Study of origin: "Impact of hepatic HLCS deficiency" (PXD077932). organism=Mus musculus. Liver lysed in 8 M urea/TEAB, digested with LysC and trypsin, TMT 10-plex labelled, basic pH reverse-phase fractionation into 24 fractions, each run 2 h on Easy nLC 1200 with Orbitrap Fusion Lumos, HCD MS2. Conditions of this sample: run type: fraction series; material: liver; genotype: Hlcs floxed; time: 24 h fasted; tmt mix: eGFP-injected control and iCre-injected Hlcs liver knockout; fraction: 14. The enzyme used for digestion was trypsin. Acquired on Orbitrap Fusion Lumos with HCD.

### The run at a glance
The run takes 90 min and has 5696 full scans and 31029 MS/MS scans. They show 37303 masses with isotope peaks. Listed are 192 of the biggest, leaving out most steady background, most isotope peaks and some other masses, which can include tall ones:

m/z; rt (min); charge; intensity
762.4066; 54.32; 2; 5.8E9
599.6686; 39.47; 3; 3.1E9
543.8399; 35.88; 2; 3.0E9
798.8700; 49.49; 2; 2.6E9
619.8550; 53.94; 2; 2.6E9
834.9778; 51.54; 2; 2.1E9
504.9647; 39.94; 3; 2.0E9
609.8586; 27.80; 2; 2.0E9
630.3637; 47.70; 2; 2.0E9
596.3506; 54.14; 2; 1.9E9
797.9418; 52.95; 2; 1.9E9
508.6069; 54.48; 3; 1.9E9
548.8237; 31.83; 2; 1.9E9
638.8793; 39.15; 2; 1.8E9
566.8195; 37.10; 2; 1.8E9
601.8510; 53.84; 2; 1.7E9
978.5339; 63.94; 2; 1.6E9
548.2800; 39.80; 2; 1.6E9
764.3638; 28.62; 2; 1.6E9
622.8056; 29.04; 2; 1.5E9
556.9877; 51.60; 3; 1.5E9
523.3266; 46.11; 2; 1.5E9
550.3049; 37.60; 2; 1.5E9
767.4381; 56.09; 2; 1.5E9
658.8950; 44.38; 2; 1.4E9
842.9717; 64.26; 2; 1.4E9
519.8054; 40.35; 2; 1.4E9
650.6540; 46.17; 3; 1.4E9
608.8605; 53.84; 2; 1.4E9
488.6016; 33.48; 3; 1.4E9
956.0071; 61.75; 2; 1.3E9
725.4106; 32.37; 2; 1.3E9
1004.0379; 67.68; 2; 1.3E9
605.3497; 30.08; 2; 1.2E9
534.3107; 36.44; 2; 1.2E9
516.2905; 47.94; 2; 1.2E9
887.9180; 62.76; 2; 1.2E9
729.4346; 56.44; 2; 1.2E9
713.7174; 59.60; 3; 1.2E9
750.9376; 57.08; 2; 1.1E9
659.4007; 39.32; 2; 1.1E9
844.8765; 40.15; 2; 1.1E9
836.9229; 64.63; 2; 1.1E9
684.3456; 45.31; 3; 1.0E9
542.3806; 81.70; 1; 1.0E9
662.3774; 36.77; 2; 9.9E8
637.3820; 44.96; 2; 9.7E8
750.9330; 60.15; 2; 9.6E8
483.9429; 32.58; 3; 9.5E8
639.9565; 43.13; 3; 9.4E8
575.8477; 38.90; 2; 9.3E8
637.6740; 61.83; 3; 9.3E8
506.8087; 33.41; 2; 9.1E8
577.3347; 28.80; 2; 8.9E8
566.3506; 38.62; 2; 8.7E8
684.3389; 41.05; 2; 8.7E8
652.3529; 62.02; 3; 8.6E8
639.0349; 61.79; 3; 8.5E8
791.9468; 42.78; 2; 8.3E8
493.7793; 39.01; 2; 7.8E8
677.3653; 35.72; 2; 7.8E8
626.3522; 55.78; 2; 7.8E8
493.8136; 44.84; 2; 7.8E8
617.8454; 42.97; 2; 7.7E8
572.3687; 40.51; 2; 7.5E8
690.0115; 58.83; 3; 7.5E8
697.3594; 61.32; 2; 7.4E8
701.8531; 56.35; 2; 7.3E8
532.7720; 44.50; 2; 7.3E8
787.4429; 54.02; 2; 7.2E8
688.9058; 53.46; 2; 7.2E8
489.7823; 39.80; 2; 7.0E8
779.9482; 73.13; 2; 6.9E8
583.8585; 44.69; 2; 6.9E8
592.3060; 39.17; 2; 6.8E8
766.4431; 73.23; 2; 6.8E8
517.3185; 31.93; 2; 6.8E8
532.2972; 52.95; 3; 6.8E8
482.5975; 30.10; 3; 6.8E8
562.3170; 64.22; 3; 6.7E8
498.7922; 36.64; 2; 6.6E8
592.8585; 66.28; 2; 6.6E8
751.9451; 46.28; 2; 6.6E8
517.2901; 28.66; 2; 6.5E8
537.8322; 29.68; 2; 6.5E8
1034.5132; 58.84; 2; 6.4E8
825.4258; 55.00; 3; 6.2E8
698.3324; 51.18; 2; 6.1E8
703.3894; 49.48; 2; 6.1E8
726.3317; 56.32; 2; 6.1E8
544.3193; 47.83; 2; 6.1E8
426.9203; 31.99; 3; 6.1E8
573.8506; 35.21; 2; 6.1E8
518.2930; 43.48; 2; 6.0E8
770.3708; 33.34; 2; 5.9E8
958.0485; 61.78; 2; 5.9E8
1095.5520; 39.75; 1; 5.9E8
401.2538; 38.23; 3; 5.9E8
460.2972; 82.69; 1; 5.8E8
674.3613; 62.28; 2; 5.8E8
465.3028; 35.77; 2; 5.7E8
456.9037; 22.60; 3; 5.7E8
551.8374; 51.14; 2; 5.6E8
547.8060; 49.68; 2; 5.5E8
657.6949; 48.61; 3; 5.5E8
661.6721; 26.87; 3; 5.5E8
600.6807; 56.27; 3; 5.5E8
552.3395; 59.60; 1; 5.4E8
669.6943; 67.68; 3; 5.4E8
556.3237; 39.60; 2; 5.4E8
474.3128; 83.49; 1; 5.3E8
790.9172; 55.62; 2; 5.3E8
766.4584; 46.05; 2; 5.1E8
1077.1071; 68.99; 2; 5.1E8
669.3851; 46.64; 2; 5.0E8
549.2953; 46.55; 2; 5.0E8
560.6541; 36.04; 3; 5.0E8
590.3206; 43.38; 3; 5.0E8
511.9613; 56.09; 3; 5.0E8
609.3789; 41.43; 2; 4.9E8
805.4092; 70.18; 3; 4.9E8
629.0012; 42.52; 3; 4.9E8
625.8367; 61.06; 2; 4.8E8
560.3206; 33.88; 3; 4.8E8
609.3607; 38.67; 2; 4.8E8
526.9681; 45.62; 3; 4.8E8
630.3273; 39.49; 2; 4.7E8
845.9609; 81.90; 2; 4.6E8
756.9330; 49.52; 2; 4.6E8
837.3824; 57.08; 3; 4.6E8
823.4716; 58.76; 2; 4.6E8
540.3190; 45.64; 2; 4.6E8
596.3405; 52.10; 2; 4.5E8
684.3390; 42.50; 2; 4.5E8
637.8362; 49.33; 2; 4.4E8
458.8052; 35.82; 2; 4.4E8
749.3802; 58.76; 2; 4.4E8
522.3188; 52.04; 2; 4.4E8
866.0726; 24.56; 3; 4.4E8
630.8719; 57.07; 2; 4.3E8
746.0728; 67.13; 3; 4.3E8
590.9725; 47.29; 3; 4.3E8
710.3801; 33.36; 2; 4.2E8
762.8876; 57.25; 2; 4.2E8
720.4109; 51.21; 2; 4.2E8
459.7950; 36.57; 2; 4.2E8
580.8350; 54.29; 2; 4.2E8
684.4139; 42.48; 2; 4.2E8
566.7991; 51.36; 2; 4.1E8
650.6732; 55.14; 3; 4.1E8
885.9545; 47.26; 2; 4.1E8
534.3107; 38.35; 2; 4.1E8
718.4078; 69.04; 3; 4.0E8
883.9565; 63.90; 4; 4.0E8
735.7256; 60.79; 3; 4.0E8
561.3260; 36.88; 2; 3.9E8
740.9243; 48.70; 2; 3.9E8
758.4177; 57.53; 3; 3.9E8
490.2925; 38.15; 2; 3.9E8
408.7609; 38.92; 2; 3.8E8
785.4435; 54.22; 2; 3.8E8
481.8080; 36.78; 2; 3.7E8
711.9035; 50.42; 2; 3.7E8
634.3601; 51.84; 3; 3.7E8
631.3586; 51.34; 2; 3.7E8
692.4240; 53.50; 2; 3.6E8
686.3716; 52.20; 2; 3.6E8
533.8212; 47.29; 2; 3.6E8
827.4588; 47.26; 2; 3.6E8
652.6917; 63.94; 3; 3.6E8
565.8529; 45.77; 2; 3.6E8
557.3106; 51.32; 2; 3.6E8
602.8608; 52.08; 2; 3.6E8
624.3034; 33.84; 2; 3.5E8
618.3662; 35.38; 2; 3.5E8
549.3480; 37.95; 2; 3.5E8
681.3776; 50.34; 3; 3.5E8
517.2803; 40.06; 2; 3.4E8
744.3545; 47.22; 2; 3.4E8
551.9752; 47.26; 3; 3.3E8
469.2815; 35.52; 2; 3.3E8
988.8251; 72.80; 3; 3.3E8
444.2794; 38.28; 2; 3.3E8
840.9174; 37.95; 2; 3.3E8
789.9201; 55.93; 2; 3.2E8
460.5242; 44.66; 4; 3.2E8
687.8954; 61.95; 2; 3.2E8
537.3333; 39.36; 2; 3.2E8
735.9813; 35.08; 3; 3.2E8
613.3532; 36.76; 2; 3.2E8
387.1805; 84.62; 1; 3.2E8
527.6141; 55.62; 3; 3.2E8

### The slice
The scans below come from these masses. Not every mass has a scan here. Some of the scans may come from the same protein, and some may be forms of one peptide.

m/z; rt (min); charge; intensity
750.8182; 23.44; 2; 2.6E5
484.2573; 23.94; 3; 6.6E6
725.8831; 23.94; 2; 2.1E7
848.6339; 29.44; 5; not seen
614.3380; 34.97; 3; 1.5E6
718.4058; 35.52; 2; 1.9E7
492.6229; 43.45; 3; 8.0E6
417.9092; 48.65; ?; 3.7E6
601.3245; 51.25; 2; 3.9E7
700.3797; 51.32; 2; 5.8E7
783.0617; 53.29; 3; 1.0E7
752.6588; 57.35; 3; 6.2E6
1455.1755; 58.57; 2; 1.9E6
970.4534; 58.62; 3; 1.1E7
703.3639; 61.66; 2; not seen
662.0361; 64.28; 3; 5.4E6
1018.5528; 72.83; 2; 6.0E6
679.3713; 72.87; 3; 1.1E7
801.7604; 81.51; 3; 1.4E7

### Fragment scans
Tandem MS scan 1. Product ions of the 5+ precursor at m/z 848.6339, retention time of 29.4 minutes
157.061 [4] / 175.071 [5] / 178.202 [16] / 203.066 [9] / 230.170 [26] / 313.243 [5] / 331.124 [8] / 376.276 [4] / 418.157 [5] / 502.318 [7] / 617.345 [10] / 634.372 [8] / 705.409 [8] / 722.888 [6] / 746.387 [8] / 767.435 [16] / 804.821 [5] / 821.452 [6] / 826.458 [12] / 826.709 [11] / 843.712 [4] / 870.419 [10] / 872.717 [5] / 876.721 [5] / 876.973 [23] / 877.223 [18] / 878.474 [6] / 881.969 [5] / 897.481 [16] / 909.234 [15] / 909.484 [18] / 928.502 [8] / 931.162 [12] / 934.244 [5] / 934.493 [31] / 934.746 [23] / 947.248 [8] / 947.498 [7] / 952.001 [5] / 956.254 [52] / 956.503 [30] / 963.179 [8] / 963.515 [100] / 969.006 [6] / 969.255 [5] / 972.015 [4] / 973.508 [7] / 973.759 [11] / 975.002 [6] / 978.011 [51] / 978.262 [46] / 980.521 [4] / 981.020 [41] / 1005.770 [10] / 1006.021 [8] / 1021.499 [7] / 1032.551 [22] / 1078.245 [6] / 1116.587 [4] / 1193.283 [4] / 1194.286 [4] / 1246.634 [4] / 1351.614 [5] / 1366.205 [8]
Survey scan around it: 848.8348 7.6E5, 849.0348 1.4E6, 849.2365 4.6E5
Peak labels:
175.071  a2+
203.066  b2+
230.170  tag ion
331.124  b3+
376.276  y1+
418.157  b4+
502.318  internal SGK[TMT6plex]
617.345  y4-NH3+
634.372  y4+
705.409  y5+
767.435  y11++
821.452  y19+++
878.474  y21+++
881.969  y14++
897.481  y22+++
931.162  y23+++
963.515  y24+++
972.015  y16-H2O++
981.020  y16++
1032.551  y8+
1351.614  b11+
Best match: SDQSSTEDSGK[TMT6plex]PTGGNSGK[TMT6plex]PTGGDSGK[TMT6plex]PTEAGSNK[TMT6plex] (fairly confident, 90%)
From: Trans-Golgi network integral membrane protein 1 (Tgoln1, Q62313)

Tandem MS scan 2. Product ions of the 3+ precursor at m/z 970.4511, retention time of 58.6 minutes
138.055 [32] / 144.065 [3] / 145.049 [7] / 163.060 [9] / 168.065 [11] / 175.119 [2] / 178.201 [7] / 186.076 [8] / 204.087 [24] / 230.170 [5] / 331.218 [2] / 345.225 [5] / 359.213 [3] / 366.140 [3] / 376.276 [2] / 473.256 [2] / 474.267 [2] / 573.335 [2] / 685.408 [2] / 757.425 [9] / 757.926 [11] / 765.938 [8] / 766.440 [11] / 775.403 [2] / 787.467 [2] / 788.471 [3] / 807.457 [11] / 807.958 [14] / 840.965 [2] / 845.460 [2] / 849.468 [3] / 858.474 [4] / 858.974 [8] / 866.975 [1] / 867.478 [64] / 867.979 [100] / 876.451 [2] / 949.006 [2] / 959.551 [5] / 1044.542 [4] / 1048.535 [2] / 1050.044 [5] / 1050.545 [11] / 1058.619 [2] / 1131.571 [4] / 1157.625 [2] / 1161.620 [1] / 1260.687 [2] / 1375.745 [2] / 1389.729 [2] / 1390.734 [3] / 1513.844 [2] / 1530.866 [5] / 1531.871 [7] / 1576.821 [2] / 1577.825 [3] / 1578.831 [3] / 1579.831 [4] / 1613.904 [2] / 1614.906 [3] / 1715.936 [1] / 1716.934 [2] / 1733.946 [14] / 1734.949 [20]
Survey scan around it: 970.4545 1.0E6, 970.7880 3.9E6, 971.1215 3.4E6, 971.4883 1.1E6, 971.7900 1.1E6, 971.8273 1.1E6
Peak labels:
138.055  HexNAc fragment oxonium
144.065  HexNAc fragment oxonium
168.065  HexNAc-2H2O oxonium
175.119  y1+
186.076  HexNAc-H2O oxonium
204.087  HexNAc oxonium
230.170  tag ion
331.218  a1+
345.225  y3+
359.213  b1+
366.140  HexHexNAc oxonium
473.256  b2+
474.267  y4+
573.335  y5+
765.938  Y0++
766.440  Y0++ M+1
787.467  y7+
845.460  b6+
867.478  Y1++
867.979  Y1++ M+1
959.551  y9+
1050.044  Y3++
1050.545  Y3++ M+1
1058.619  y10+
1530.866  Y0+
1531.871  Y0+ M+1
1733.946  Y1+
1734.949  Y1+ M+1
Best match: [TMT6plex]-EN[Glycan:HexNAc2Hex6]VTATLVELGR (fairly confident, 90%)
From: UDP-glucuronosyltransferase 1A1 (Ugt1a1, Q63886)

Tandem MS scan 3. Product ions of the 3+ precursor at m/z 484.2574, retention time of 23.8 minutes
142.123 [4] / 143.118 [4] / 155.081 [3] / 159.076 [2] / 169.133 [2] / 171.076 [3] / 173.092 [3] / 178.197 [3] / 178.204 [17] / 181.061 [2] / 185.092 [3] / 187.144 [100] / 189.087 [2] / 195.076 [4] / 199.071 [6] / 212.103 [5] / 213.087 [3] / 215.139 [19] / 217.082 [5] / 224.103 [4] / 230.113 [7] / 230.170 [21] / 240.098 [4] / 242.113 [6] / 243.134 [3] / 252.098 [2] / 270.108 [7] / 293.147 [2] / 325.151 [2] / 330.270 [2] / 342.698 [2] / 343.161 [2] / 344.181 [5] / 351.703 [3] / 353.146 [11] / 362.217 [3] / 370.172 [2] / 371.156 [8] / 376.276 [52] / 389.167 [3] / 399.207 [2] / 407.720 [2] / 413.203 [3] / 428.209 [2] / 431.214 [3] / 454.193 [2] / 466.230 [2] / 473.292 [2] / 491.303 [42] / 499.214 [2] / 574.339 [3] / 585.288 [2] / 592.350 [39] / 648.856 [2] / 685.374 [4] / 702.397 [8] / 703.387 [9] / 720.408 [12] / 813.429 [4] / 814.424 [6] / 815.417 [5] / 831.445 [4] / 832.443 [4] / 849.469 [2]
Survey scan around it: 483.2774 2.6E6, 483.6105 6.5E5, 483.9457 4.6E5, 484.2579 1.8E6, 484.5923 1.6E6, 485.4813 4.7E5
Peak labels:
155.081  internal AT-H2O
159.076  internal SA
173.092  internal AT
187.144  a2+
189.087  internal ES-CO
199.071  internal ES-H2O
212.103  internal TQ-H2O
215.139  b2+
217.082  internal ES
230.113  internal TQ
230.170  tag ion
243.134  internal IE
344.181  b3+
351.703  y4-H2O++
376.276  y1+
389.167  internal ESAT
413.203  b4-H2O+
431.214  b4+
473.292  y2-H2O+
491.303  y2+
574.339  y3-H2O+
585.288  b6-H2O+
592.350  y3+
702.397  y4-H2O+
703.387  y4-NH3+
720.408  y4+
831.445  y5-NH3+
Best match: TIESATQQTDK[TMT6plex] (confident, 99%)
From: Signal recognition particle subunit SRP72 (Srp72, F8VQC1)

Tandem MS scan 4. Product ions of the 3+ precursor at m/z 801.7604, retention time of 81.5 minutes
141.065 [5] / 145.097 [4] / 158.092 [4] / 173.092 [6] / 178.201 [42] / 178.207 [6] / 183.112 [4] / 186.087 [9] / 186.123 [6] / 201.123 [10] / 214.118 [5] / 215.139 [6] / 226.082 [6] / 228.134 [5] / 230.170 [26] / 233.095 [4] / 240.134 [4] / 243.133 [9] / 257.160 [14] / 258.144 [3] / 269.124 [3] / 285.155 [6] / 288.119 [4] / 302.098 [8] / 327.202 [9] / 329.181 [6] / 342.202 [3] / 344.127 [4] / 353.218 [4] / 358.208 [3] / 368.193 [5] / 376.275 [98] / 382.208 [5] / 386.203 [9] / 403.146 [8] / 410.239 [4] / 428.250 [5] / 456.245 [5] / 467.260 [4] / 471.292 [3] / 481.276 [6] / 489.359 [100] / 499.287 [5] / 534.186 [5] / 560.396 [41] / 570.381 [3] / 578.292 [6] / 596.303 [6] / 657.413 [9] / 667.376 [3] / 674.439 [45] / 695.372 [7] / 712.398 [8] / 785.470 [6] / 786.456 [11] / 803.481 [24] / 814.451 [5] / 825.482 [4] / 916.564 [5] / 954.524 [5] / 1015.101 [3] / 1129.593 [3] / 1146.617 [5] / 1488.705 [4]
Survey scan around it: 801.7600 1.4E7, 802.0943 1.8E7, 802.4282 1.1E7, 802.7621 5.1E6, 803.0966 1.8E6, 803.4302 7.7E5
Peak labels:
145.097  internal TA-CO
158.092  a3+
173.092  internal TA
183.112  internal VT-H2O
186.087  b3+
186.123  internal NV-CO
201.123  internal VT
214.118  internal NV
215.139  internal TL
228.134  internal LN
230.170  tag ion
233.095  internal MT
240.134  internal GVT-H2O
243.133  internal LE
257.160  a4+
258.144  internal GVT
285.155  b4+
288.119  internal TAD
302.098  internal ADD
327.202  internal LNV
329.181  internal TLN
342.202  internal VLE
358.208  a5+
368.193  b5-H2O+
376.275  y1+
386.203  b5+
403.146  internal TADD
428.250  internal VTLN
456.245  internal NVLE
471.292  a6+
481.276  b6-H2O+
489.359  y2+
499.287  b6+
560.396  y3+
596.303  b7-NH3+
657.413  y4-NH3+
674.439  y4+
695.372  b8-NH3+
712.398  b8+
785.470  y5-H2O+
786.456  y5-NH3+
803.481  y5+
825.482  b9+
916.564  y6+
954.524  b10+
1129.593  y8-NH3+
1146.617  y8+
Best match: GAGVTLNVLEMTADDLENALK[TMT6plex] (confident, 99%)
From: UDP-glucuronosyltransferase 1A1 (Ugt1a1, Q63886) (or a close relative)

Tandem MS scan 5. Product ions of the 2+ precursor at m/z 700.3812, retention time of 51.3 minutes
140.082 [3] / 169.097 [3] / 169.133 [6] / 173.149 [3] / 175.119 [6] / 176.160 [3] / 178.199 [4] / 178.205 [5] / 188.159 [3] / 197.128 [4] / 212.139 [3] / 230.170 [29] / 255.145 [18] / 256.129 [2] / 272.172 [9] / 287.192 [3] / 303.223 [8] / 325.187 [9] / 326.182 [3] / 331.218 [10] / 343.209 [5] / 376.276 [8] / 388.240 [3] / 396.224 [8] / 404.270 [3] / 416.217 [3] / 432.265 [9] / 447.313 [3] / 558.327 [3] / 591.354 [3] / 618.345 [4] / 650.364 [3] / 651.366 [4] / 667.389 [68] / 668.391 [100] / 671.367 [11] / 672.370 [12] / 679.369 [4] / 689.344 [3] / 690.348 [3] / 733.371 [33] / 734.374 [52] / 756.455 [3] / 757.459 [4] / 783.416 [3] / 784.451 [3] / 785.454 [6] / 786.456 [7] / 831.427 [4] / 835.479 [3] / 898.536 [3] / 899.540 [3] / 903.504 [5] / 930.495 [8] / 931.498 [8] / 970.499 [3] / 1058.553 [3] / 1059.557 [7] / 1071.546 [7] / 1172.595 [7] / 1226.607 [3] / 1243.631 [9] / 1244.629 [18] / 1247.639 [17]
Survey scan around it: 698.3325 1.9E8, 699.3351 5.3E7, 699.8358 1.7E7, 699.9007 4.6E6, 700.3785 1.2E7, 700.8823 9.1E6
Peak labels:
175.119  y1+
230.170  tag ion
255.145  y2-NH3+
272.172  y2+
303.223  a1+
325.187  internal PVQ
326.182  y3-NH3+
331.218  b1+
343.209  y3+
396.224  internal PVQA
404.270  a2+
432.265  b2+
618.345  b3+
650.364  y6-NH3+
667.389  y6+
733.371  b4+
Best match: [TMT6plex]-TTWDPVQAPR (confident, 99%)
From: Cytochrome P450 2D9 (Cyp2d9, P11714)

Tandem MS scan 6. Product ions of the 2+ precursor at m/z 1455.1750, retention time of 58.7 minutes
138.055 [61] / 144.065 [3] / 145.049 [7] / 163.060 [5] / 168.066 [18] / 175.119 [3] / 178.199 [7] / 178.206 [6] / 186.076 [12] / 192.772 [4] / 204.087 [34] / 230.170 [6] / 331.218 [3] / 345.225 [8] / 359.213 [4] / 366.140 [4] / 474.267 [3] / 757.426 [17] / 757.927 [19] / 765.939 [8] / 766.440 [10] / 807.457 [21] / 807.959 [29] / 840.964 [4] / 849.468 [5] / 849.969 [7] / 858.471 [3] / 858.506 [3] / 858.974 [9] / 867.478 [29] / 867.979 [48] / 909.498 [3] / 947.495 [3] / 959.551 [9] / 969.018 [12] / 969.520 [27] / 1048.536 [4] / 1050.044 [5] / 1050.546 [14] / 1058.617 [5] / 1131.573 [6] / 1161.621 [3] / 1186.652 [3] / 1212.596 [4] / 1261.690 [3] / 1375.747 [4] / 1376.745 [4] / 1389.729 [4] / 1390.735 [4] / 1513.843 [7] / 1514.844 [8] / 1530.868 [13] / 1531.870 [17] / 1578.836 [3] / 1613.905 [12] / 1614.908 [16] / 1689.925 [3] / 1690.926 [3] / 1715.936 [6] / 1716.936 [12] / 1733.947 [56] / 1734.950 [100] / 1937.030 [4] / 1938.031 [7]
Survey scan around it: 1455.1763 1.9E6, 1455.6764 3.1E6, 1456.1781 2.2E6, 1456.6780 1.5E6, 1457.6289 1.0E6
Peak labels:
138.055  HexNAc fragment oxonium
144.065  HexNAc fragment oxonium
168.066  HexNAc-2H2O oxonium
175.119  y1+
186.076  HexNAc-H2O oxonium
204.087  HexNAc oxonium
230.170  tag ion
331.218  a1+
345.225  y3+
359.213  b1+
366.140  HexHexNAc oxonium
474.267  y4+
765.939  Y0++
766.440  Y0++ M+1
858.506  y8+
867.478  Y1++
867.979  Y1++ M+1
959.551  y9+
969.018  Y2++
1050.044  Y3++
1058.617  y10+
1186.652  b9+
1530.868  Y0+
1531.870  Y0+ M+1
1733.947  Y1+
1734.950  Y1+ M+1
1937.030  Y2+
1938.031  Y2+ M+1
Best match: [TMT6plex]-EN[Glycan:HexNAc2Hex6]VTATLVELGR (fairly confident, 90%)
From: UDP-glucuronosyltransferase 1A1 (Ugt1a1, Q63886)

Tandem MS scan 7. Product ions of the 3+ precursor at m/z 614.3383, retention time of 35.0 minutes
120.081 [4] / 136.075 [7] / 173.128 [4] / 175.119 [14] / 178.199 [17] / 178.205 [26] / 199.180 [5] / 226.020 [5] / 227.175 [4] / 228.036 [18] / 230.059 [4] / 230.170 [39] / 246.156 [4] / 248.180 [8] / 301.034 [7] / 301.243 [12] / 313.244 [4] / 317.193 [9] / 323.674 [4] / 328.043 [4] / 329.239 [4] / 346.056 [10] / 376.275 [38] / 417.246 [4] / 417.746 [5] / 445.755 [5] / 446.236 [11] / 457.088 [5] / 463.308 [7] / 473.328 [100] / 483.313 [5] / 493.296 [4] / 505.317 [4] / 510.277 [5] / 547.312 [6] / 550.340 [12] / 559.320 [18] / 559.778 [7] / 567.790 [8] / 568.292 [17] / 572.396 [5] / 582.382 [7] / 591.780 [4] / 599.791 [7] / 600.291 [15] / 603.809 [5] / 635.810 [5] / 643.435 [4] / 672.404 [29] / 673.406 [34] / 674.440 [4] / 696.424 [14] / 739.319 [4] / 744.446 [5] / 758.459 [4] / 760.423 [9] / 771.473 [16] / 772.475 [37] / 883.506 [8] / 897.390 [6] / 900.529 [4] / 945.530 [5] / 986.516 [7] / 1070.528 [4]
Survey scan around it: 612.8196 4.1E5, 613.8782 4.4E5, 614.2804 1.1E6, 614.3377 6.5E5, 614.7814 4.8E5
Peak labels:
230.170  tag ion
301.243  a1+
329.239  b1+
376.275  y1+
473.328  y2+
483.313  b3-CH4SO+
547.312  b3+
572.396  y3+
582.382  b4-CH4SO+
599.791  b9++
643.435  y4+
696.424  b5-CH4SO+
758.459  y5+
760.423  b5+
Best match: [TMT6plex]-VM[Oxidation]AVNHGEDAVPK[TMT6plex] (confident, 99%)
From: Late secretory pathway protein AVL9 homolog (Avl9, Q80U56)

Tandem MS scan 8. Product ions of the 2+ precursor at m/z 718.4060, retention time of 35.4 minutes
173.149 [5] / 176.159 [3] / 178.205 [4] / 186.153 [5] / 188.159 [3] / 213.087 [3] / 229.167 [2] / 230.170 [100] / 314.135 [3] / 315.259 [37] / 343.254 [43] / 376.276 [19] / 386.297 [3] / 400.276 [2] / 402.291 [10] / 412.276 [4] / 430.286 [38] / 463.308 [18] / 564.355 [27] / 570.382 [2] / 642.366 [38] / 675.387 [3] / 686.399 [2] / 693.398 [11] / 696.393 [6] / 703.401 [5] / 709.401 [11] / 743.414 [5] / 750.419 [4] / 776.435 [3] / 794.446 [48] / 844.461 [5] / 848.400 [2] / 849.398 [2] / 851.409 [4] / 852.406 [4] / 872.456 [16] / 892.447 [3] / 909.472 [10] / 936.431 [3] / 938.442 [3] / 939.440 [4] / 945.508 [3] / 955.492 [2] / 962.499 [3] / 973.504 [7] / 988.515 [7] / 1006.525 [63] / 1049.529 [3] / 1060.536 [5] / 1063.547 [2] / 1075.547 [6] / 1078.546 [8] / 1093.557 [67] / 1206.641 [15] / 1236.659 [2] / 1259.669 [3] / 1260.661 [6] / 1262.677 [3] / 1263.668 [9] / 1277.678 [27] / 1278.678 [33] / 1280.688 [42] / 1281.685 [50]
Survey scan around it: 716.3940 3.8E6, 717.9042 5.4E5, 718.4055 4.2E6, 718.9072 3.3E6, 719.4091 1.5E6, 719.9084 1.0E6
Peak labels:
213.087  internal PD
230.170  tag ion
314.135  internal PDT
315.259  a1+
343.254  b1+
376.276  y1+
402.291  a2+
412.276  b2-H2O+
430.286  b2+
463.308  y2+
564.355  y3+
642.366  b4+
675.387  y4-H2O+
693.398  y4+
709.401  precursor-H2O++
743.414  b5+
776.435  y5-H2O+
794.446  y5+
844.461  a6+
872.456  b6+
892.447  y6-NH3+
909.472  y6+
945.508  a7+
955.492  b7-H2O+
973.504  b7+
988.515  y7-H2O+
1006.525  y7+
1060.536  b8+
1075.547  y8-H2O+
1093.557  y8+
Best match: [TMT6plex]-ISPDTETSK[TMT6plex] (confident, 99%)
From: Trans-Golgi network integral membrane protein 1 (Tgoln1, Q62313)

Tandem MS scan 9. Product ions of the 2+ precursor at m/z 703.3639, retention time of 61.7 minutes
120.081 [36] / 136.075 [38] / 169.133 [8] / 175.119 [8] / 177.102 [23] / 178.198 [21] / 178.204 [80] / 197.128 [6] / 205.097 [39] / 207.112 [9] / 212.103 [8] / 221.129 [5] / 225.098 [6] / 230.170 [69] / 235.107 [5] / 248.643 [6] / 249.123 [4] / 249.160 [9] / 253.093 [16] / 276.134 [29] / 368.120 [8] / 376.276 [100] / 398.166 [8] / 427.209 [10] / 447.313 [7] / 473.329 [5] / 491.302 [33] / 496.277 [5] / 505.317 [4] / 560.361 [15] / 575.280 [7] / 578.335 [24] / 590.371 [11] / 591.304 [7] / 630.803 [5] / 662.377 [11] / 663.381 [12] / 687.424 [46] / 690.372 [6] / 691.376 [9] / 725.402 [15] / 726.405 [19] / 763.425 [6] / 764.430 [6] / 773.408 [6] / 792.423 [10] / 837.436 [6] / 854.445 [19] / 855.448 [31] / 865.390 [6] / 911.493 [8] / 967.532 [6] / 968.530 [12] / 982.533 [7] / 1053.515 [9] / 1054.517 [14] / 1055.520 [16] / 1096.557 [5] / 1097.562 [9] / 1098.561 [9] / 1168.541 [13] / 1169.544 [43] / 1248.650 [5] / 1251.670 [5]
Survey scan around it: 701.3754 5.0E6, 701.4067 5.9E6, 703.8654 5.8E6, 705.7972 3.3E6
Peak labels:
120.081  immonium F
136.075  immonium Y
177.102  a2+
205.097  b2+
230.170  tag ion
276.134  b3+
376.276  y1+
491.302  y2+
578.335  y3+
725.402  y4+
854.445  y5+
967.532  y6+
Best match: GFAYIEFSDK[TMT6plex] (confident, 99%)
From: Polyadenylate-binding protein 2 (Pabpn1, Q8CCS6)

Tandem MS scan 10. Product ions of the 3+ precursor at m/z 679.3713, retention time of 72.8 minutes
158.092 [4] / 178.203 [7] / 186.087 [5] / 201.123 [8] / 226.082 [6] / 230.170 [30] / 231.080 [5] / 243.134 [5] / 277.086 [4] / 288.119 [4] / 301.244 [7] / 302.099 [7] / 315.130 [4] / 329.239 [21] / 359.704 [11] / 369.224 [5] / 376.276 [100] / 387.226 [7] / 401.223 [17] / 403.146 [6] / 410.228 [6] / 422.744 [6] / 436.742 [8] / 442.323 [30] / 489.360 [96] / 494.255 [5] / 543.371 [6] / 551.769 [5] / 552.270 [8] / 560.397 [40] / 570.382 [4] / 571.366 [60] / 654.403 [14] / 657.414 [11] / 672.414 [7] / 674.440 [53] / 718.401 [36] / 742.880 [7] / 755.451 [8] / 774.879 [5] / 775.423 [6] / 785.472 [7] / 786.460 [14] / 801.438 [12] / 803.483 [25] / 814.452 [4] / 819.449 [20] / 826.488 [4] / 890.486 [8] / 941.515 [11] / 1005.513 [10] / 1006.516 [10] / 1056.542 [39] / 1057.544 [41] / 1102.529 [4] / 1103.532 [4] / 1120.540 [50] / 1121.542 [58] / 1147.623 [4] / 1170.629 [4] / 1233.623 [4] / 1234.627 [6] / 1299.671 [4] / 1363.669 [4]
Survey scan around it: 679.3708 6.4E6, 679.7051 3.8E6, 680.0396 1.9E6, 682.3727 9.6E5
Relative to scan 4, this peptide measures about 367.17 Da lighter. Shared peaks include that scan's y1+, y2+, y3+, y4+ and y5+.
Peak labels:
158.092  internal NA-CO
186.087  internal NA
230.170  tag ion
243.134  internal LE
277.086  internal EM[Oxidation]
288.119  internal TAD
301.244  a1+
302.099  internal ADD
315.130  internal ENA
329.239  b1+
376.276  y1+
403.146  internal TADD
442.323  b2+
489.360  y2+
543.371  a3+
560.397  y3+
571.366  b3+
654.403  b4-CH4SO+
657.414  y4-NH3+
674.440  y4+
718.401  b4+
755.451  b5-CH4SO+
785.472  y5-H2O+
786.460  y5-NH3+
801.438  b5-H2O+
803.483  y5+
819.449  b5+
826.488  b6-CH4SO+
890.486  b6+
941.515  b7-CH4SO+
1005.513  b7+
1006.516  b7+ M+1
1056.542  b8-CH4SO+
1057.544  b8-CH4SO+ M+1
1102.529  b8-H2O+
1103.532  b8-H2O+ M+1
1120.540  b8+
1121.542  b8+ M+1
1233.623  b9+
1234.627  b9+ M+1
Best match: [TMT6plex]-VLEM[Oxidation]TADDLENALK[TMT6plex] (confident, 99%)
From: UDP-glucuronosyltransferase 1A1 (Ugt1a1, Q63886) (or a close relative)

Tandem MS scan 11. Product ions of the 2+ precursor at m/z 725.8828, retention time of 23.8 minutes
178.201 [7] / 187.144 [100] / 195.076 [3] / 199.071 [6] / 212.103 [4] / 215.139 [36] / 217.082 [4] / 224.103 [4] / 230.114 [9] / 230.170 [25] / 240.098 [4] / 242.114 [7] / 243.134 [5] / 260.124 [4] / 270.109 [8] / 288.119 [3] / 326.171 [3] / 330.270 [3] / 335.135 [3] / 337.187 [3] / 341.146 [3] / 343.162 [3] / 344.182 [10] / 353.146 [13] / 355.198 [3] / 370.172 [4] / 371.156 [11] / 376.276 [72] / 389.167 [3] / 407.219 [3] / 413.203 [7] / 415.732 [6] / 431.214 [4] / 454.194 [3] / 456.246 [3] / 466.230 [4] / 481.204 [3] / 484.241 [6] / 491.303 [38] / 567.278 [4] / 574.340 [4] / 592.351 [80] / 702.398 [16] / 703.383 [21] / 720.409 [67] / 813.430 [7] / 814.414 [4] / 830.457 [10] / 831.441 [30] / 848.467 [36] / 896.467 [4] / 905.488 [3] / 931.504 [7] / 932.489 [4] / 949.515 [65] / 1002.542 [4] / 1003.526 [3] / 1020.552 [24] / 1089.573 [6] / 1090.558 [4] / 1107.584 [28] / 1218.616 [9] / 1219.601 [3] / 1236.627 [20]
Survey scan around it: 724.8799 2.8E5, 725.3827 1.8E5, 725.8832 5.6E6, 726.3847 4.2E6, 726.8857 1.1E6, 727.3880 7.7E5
The same neutral mass as scan 3, at another charge and at about the same time. Shared peaks include scan 3's b2+, b3+, b4+, y1+, y2+, y3+ and y4+.
Peak labels:
187.144  a2+
199.071  internal ES-H2O
212.103  internal TQ-H2O
215.139  b2+
217.082  internal ES
230.114  internal TQ
230.170  tag ion
242.114  internal SAT-H2O
243.134  internal IE
260.124  internal SAT
270.109  internal ESA-H2O
288.119  internal ESA
326.171  b3-H2O+
344.182  b3+
376.276  y1+
389.167  internal ESAT
413.203  b4-H2O+
415.732  y5-H2O++
431.214  b4+
484.241  b5-H2O+
491.303  y2+
574.340  y3-H2O+
592.351  y3+
702.398  y4-H2O+
703.383  y4-NH3+
720.409  y4+
830.457  y5-H2O+
831.441  y5-NH3+
848.467  y5+
931.504  y6-H2O+
932.489  y6-NH3+
949.515  y6+
1002.542  y7-H2O+
1003.526  y7-NH3+
1020.552  y7+
1089.573  y8-H2O+
1090.558  y8-NH3+
1107.584  y8+
1218.616  y9-H2O+
1219.601  y9-NH3+
1236.627  y9+
Best match: TIESATQQTDK[TMT6plex] (confident, 99%)
From: Signal recognition particle subunit SRP72 (Srp72, F8VQC1)

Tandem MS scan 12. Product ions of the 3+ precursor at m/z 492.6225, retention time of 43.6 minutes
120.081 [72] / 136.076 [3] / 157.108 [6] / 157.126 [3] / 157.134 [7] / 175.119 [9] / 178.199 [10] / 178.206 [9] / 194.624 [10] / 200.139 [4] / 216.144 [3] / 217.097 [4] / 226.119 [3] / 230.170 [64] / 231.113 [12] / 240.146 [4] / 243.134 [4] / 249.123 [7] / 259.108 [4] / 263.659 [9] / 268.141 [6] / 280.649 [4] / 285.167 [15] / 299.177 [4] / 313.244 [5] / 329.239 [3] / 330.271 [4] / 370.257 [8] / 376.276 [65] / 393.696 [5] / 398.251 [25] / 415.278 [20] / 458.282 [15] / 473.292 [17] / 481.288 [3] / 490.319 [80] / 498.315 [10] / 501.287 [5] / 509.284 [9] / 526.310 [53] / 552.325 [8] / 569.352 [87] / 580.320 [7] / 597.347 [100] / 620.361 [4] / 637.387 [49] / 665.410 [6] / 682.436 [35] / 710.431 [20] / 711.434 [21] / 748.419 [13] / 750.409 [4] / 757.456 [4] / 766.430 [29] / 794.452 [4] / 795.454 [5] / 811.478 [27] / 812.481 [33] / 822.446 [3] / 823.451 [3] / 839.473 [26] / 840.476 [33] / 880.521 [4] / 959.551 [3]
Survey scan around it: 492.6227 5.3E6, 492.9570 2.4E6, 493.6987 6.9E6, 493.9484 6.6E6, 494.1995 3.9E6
Peak labels:
120.081  immonium F
230.170  tag ion
243.134  internal IE
263.659  b4++
268.141  b2-NH3+
285.167  b2+
299.177  b5++
370.257  a3+
376.276  y1+
398.251  b3+
473.292  y2-NH3+
490.319  y2+
498.315  a4+
509.284  b4-NH3+
526.310  b4+
569.352  a5+
580.320  b5-NH3+
597.347  b5+
620.361  y3-NH3+
637.387  y3+
682.436  a6+
710.431  b6+
748.419  y4-H2O+
766.430  y4+
811.478  a7+
822.446  b7-NH3+
823.451  b7-NH3+ M+1
839.473  b7+
Best match: RQLQAIEFNK[TMT6plex] (confident, 99%)
From: Signal recognition particle subunit SRP72 (Srp72, F8VQC1)

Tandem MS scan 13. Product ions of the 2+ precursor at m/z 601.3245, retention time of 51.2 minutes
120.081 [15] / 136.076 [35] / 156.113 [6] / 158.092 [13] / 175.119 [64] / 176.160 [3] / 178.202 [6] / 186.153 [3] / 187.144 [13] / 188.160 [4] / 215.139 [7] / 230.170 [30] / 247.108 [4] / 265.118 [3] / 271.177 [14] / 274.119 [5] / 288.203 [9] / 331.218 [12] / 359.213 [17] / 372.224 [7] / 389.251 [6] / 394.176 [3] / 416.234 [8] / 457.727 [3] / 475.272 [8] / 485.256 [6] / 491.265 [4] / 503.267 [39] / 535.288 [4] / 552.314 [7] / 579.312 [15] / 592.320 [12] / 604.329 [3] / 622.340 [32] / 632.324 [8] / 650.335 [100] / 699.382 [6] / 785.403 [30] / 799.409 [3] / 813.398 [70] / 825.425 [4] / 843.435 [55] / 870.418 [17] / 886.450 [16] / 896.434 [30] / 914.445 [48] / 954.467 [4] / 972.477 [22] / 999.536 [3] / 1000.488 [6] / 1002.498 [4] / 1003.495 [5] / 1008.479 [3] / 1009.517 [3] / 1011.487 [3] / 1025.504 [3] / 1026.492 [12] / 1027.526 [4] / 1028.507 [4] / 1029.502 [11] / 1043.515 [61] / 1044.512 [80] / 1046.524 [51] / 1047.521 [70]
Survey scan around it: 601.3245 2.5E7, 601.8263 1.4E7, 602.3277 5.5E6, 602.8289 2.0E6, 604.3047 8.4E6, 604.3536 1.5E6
Peak labels:
120.081  immonium F
136.076  immonium Y
158.092  y1-NH3+
175.119  y1+
187.144  internal TL-CO
215.139  internal TL
230.170  tag ion
247.108  internal YT-H2O
265.118  internal YT
271.177  y2-NH3+
288.203  y2+
331.218  a1+
359.213  b1+
372.224  y3-NH3+
389.251  y3+
416.234  b2+
475.272  a3+
485.256  b3-H2O+
503.267  b3+
535.288  y4-NH3+
552.314  y4+
592.320  precursor-H2O++
622.340  a4+
632.324  b4-H2O+
650.335  b4+
699.382  y5+
785.403  a5+
813.398  b5+
825.425  y7-H2O+
843.435  y7+
886.450  a6+
896.434  b6-H2O+
914.445  b6+
999.536  a7+
1009.517  b7-H2O+
1027.526  b7+
Best match: [TMT6plex]-EGSFYTLR (confident, 99%)
From: UDP-glucuronosyltransferase 1A1 (Ugt1a1, Q63886)

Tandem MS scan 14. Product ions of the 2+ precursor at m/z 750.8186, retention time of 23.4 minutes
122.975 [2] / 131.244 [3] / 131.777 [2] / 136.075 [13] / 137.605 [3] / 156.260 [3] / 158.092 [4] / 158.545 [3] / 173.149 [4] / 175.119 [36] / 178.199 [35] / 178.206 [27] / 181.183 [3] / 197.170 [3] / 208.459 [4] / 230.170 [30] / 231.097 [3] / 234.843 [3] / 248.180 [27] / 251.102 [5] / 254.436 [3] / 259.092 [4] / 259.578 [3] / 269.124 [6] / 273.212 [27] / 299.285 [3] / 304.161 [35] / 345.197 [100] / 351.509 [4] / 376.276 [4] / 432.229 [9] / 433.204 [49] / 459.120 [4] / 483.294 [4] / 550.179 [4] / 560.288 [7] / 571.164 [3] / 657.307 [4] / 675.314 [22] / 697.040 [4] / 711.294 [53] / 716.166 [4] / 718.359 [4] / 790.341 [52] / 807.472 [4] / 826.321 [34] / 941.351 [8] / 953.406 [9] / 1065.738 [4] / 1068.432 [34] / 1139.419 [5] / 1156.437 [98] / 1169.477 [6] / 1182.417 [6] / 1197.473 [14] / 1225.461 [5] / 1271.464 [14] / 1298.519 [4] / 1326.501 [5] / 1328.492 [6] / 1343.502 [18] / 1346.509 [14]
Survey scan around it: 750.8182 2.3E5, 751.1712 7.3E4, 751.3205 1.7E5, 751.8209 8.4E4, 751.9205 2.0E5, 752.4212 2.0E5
Peak labels:
136.075  immonium Y
158.092  y1-NH3+
175.119  y1+
230.170  tag ion
231.097  internal EE-CO
259.092  internal EE
304.161  y2+
345.197  b1+
432.229  b2+
433.204  y3+
560.288  b3+
657.307  b4-H2O+
675.314  b4+
711.294  y5+
790.341  b5+
826.321  y6+
941.351  y7+
953.406  b6+
1068.432  b7+
1139.419  y9-NH3+
1156.437  y9+
1169.477  a8+
1197.473  b8+
Best match: [TMT6plex]-N[Deamidated]SQDDYDEER (confident, 99%)
From: Signal recognition particle subunit SRP72 (Srp72, F8VQC1)

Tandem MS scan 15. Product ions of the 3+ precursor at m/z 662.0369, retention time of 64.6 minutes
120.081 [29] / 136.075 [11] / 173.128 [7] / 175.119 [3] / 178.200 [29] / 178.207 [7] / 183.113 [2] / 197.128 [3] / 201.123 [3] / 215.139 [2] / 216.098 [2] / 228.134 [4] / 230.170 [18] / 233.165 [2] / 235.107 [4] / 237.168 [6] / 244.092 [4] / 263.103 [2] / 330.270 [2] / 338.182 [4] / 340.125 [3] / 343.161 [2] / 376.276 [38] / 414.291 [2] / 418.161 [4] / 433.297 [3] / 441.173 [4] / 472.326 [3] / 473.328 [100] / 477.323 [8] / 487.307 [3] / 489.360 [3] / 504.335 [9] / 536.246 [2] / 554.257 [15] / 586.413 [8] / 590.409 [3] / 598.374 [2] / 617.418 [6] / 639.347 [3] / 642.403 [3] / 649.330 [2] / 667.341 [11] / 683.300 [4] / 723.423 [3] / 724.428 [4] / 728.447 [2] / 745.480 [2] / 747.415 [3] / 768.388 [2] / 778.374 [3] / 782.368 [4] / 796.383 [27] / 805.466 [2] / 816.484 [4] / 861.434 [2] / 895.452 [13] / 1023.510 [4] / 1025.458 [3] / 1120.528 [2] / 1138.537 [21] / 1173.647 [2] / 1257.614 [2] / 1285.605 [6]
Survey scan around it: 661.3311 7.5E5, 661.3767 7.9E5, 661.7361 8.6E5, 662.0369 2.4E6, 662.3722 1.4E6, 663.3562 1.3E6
Peak labels:
120.081  immonium F
197.128  b2-H2O+
215.139  b2+
216.098  internal QD-CO
228.134  internal VQ
230.170  tag ion
235.107  internal DF-CO
237.168  y2++
244.092  internal QD
263.103  internal DF
340.125  internal SHD
343.161  internal VQD
376.276  y1+
441.173  internal TSHD
473.328  y2+
536.246  b5-H2O+
554.257  b5+
586.413  y3+
639.347  a6+
649.330  b6-H2O+
667.341  b6+
768.388  a7+
778.374  b7-H2O+
796.383  b7+
895.452  b8+
1023.510  b9+
1120.528  b10-H2O+
1138.537  b10+
1257.614  a11+
1285.605  b11+
Best match: ITSHDIEVQDFLIPK[TMT6plex] (confident, 99%)
From: Cytochrome P450 2D9 (Cyp2d9, P11714)

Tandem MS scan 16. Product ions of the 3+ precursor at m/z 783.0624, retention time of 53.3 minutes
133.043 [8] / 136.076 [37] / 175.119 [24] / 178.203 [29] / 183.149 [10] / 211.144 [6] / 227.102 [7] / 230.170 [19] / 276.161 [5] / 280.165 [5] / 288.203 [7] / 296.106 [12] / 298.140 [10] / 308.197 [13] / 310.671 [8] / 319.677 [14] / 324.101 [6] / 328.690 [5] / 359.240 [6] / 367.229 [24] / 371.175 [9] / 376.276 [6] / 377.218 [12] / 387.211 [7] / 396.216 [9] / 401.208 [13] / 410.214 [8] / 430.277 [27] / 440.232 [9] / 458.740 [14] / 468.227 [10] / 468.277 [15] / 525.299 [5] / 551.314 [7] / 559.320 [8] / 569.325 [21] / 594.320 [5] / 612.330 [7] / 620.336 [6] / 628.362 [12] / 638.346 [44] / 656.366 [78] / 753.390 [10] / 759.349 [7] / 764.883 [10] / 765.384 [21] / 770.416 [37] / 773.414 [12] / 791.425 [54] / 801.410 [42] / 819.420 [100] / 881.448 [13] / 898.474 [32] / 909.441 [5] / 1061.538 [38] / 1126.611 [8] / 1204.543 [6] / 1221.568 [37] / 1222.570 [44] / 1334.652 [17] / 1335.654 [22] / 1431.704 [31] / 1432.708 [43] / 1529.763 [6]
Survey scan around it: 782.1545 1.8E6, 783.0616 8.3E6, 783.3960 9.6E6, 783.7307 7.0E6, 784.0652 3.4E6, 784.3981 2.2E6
Peak labels:
133.043  immonium C(cam)
136.076  immonium Y
175.119  y1+
183.149  internal PL-CO
211.144  internal PL
227.102  internal PE
230.170  tag ion
276.161  b3-H2O++
280.165  y5++
288.203  y2+
296.106  internal C[Carbamidomethyl]Y-CO
298.140  internal PEA
308.197  internal PPL
319.677  b4-H2O++
324.101  internal C[Carbamidomethyl]Y
328.690  y6++
359.240  y3+
367.229  b1+
371.175  internal PLC[Carbamidomethyl]
401.208  b5-H2O++
410.214  b5++
430.277  y4+
458.740  b6++
468.227  internal PPLC[Carbamidomethyl]
468.277  b2+
551.314  b3-H2O+
559.320  y5+
569.325  b3+
638.346  b4-H2O+
753.390  y7-NH3+
759.349  internal PPLC[Carbamidomethyl]YQ
764.883  y13++
770.416  y7+
791.425  a5+
801.410  b5-H2O+
819.420  b5+
881.448  y8-NH3+
898.474  y8+
1061.538  y9+
1126.611  b8+
1204.543  y10-NH3+
1221.568  y10+
1222.570  y10+ M+1
1334.652  y11+
1335.654  y11+ M+1
1431.704  y12+
1432.708  y12+ M+1
Best match: [TMT6plex]-HTTSYPPLC[Carbamidomethyl]YQNPEAALR (confident, 99%)
From: Liver carboxylesterase 1 (Ces1, Q8VCC2)

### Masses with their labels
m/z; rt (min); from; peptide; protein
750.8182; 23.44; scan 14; [TMT6plex]-N[Deamidated]SQDDYDEER; Srp72
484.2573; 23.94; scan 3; TIESATQQTDK[TMT6plex]; Srp72
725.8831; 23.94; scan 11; TIESATQQTDK[TMT6plex]; Srp72
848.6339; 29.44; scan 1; SDQSSTEDSGK[TMT6plex]PTGGNSGK[TMT6plex]PTGGDSGK[TMT6plex]PTEAGSNK[TMT6plex]; Tgoln1
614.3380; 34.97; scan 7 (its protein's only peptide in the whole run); [TMT6plex]-VM[Oxidation]AVNHGEDAVPK[TMT6plex]; Avl9 (rests on one peptide)
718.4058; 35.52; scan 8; [TMT6plex]-ISPDTETSK[TMT6plex]; Tgoln1
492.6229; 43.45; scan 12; RQLQAIEFNK[TMT6plex]; Srp72
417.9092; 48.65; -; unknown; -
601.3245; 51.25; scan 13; [TMT6plex]-EGSFYTLR; Ugt1a1
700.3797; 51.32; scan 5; [TMT6plex]-TTWDPVQAPR; Cyp2d9
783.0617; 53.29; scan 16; [TMT6plex]-HTTSYPPLC[Carbamidomethyl]YQNPEAALR; Ces1
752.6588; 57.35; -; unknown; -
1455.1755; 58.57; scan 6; [TMT6plex]-EN[Glycan:HexNAc2Hex6]VTATLVELGR; Ugt1a1
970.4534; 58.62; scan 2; [TMT6plex]-EN[Glycan:HexNAc2Hex6]VTATLVELGR; Ugt1a1
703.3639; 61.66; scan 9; GFAYIEFSDK[TMT6plex]; Pabpn1
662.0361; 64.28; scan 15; ITSHDIEVQDFLIPK[TMT6plex]; Cyp2d9
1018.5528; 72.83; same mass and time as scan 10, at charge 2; [TMT6plex]-VLEM[Oxidation]TADDLENALK[TMT6plex]; Ugt1a1 (or a close relative)
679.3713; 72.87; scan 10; [TMT6plex]-VLEM[Oxidation]TADDLENALK[TMT6plex]; Ugt1a1 (or a close relative)
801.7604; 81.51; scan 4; GAGVTLNVLEMTADDLENALK[TMT6plex]; Ugt1a1 (or a close relative)

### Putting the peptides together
- Scans 1 and 8: 2 peptides of Trans-Golgi network integral membrane protein 1 (Tgoln1, Q62313). These scans cover residues 126-160 and 181-189 of its 353 residues.
- Scans 2, 4, 6, 10 and 13: 4 peptides of UDP-glucuronosyltransferase 1A1 (Ugt1a1, Q63886). These scans cover residues 72-79, 88-99 and 410-430 of its 535 residues. 2 of the peptides could also come from a close relative.
- Scans 3, 11, 12 and 14: 3 peptides of Signal recognition particle subunit SRP72 (Srp72, F8VQC1). These scans cover residues 100-110, 138-147 and 301-310 of its 671 residues.
- Scans 5 and 15: 2 peptides of Cytochrome P450 2D9 (Cyp2d9, P11714). These scans cover residues 263-272 and 380-394 of its 504 residues.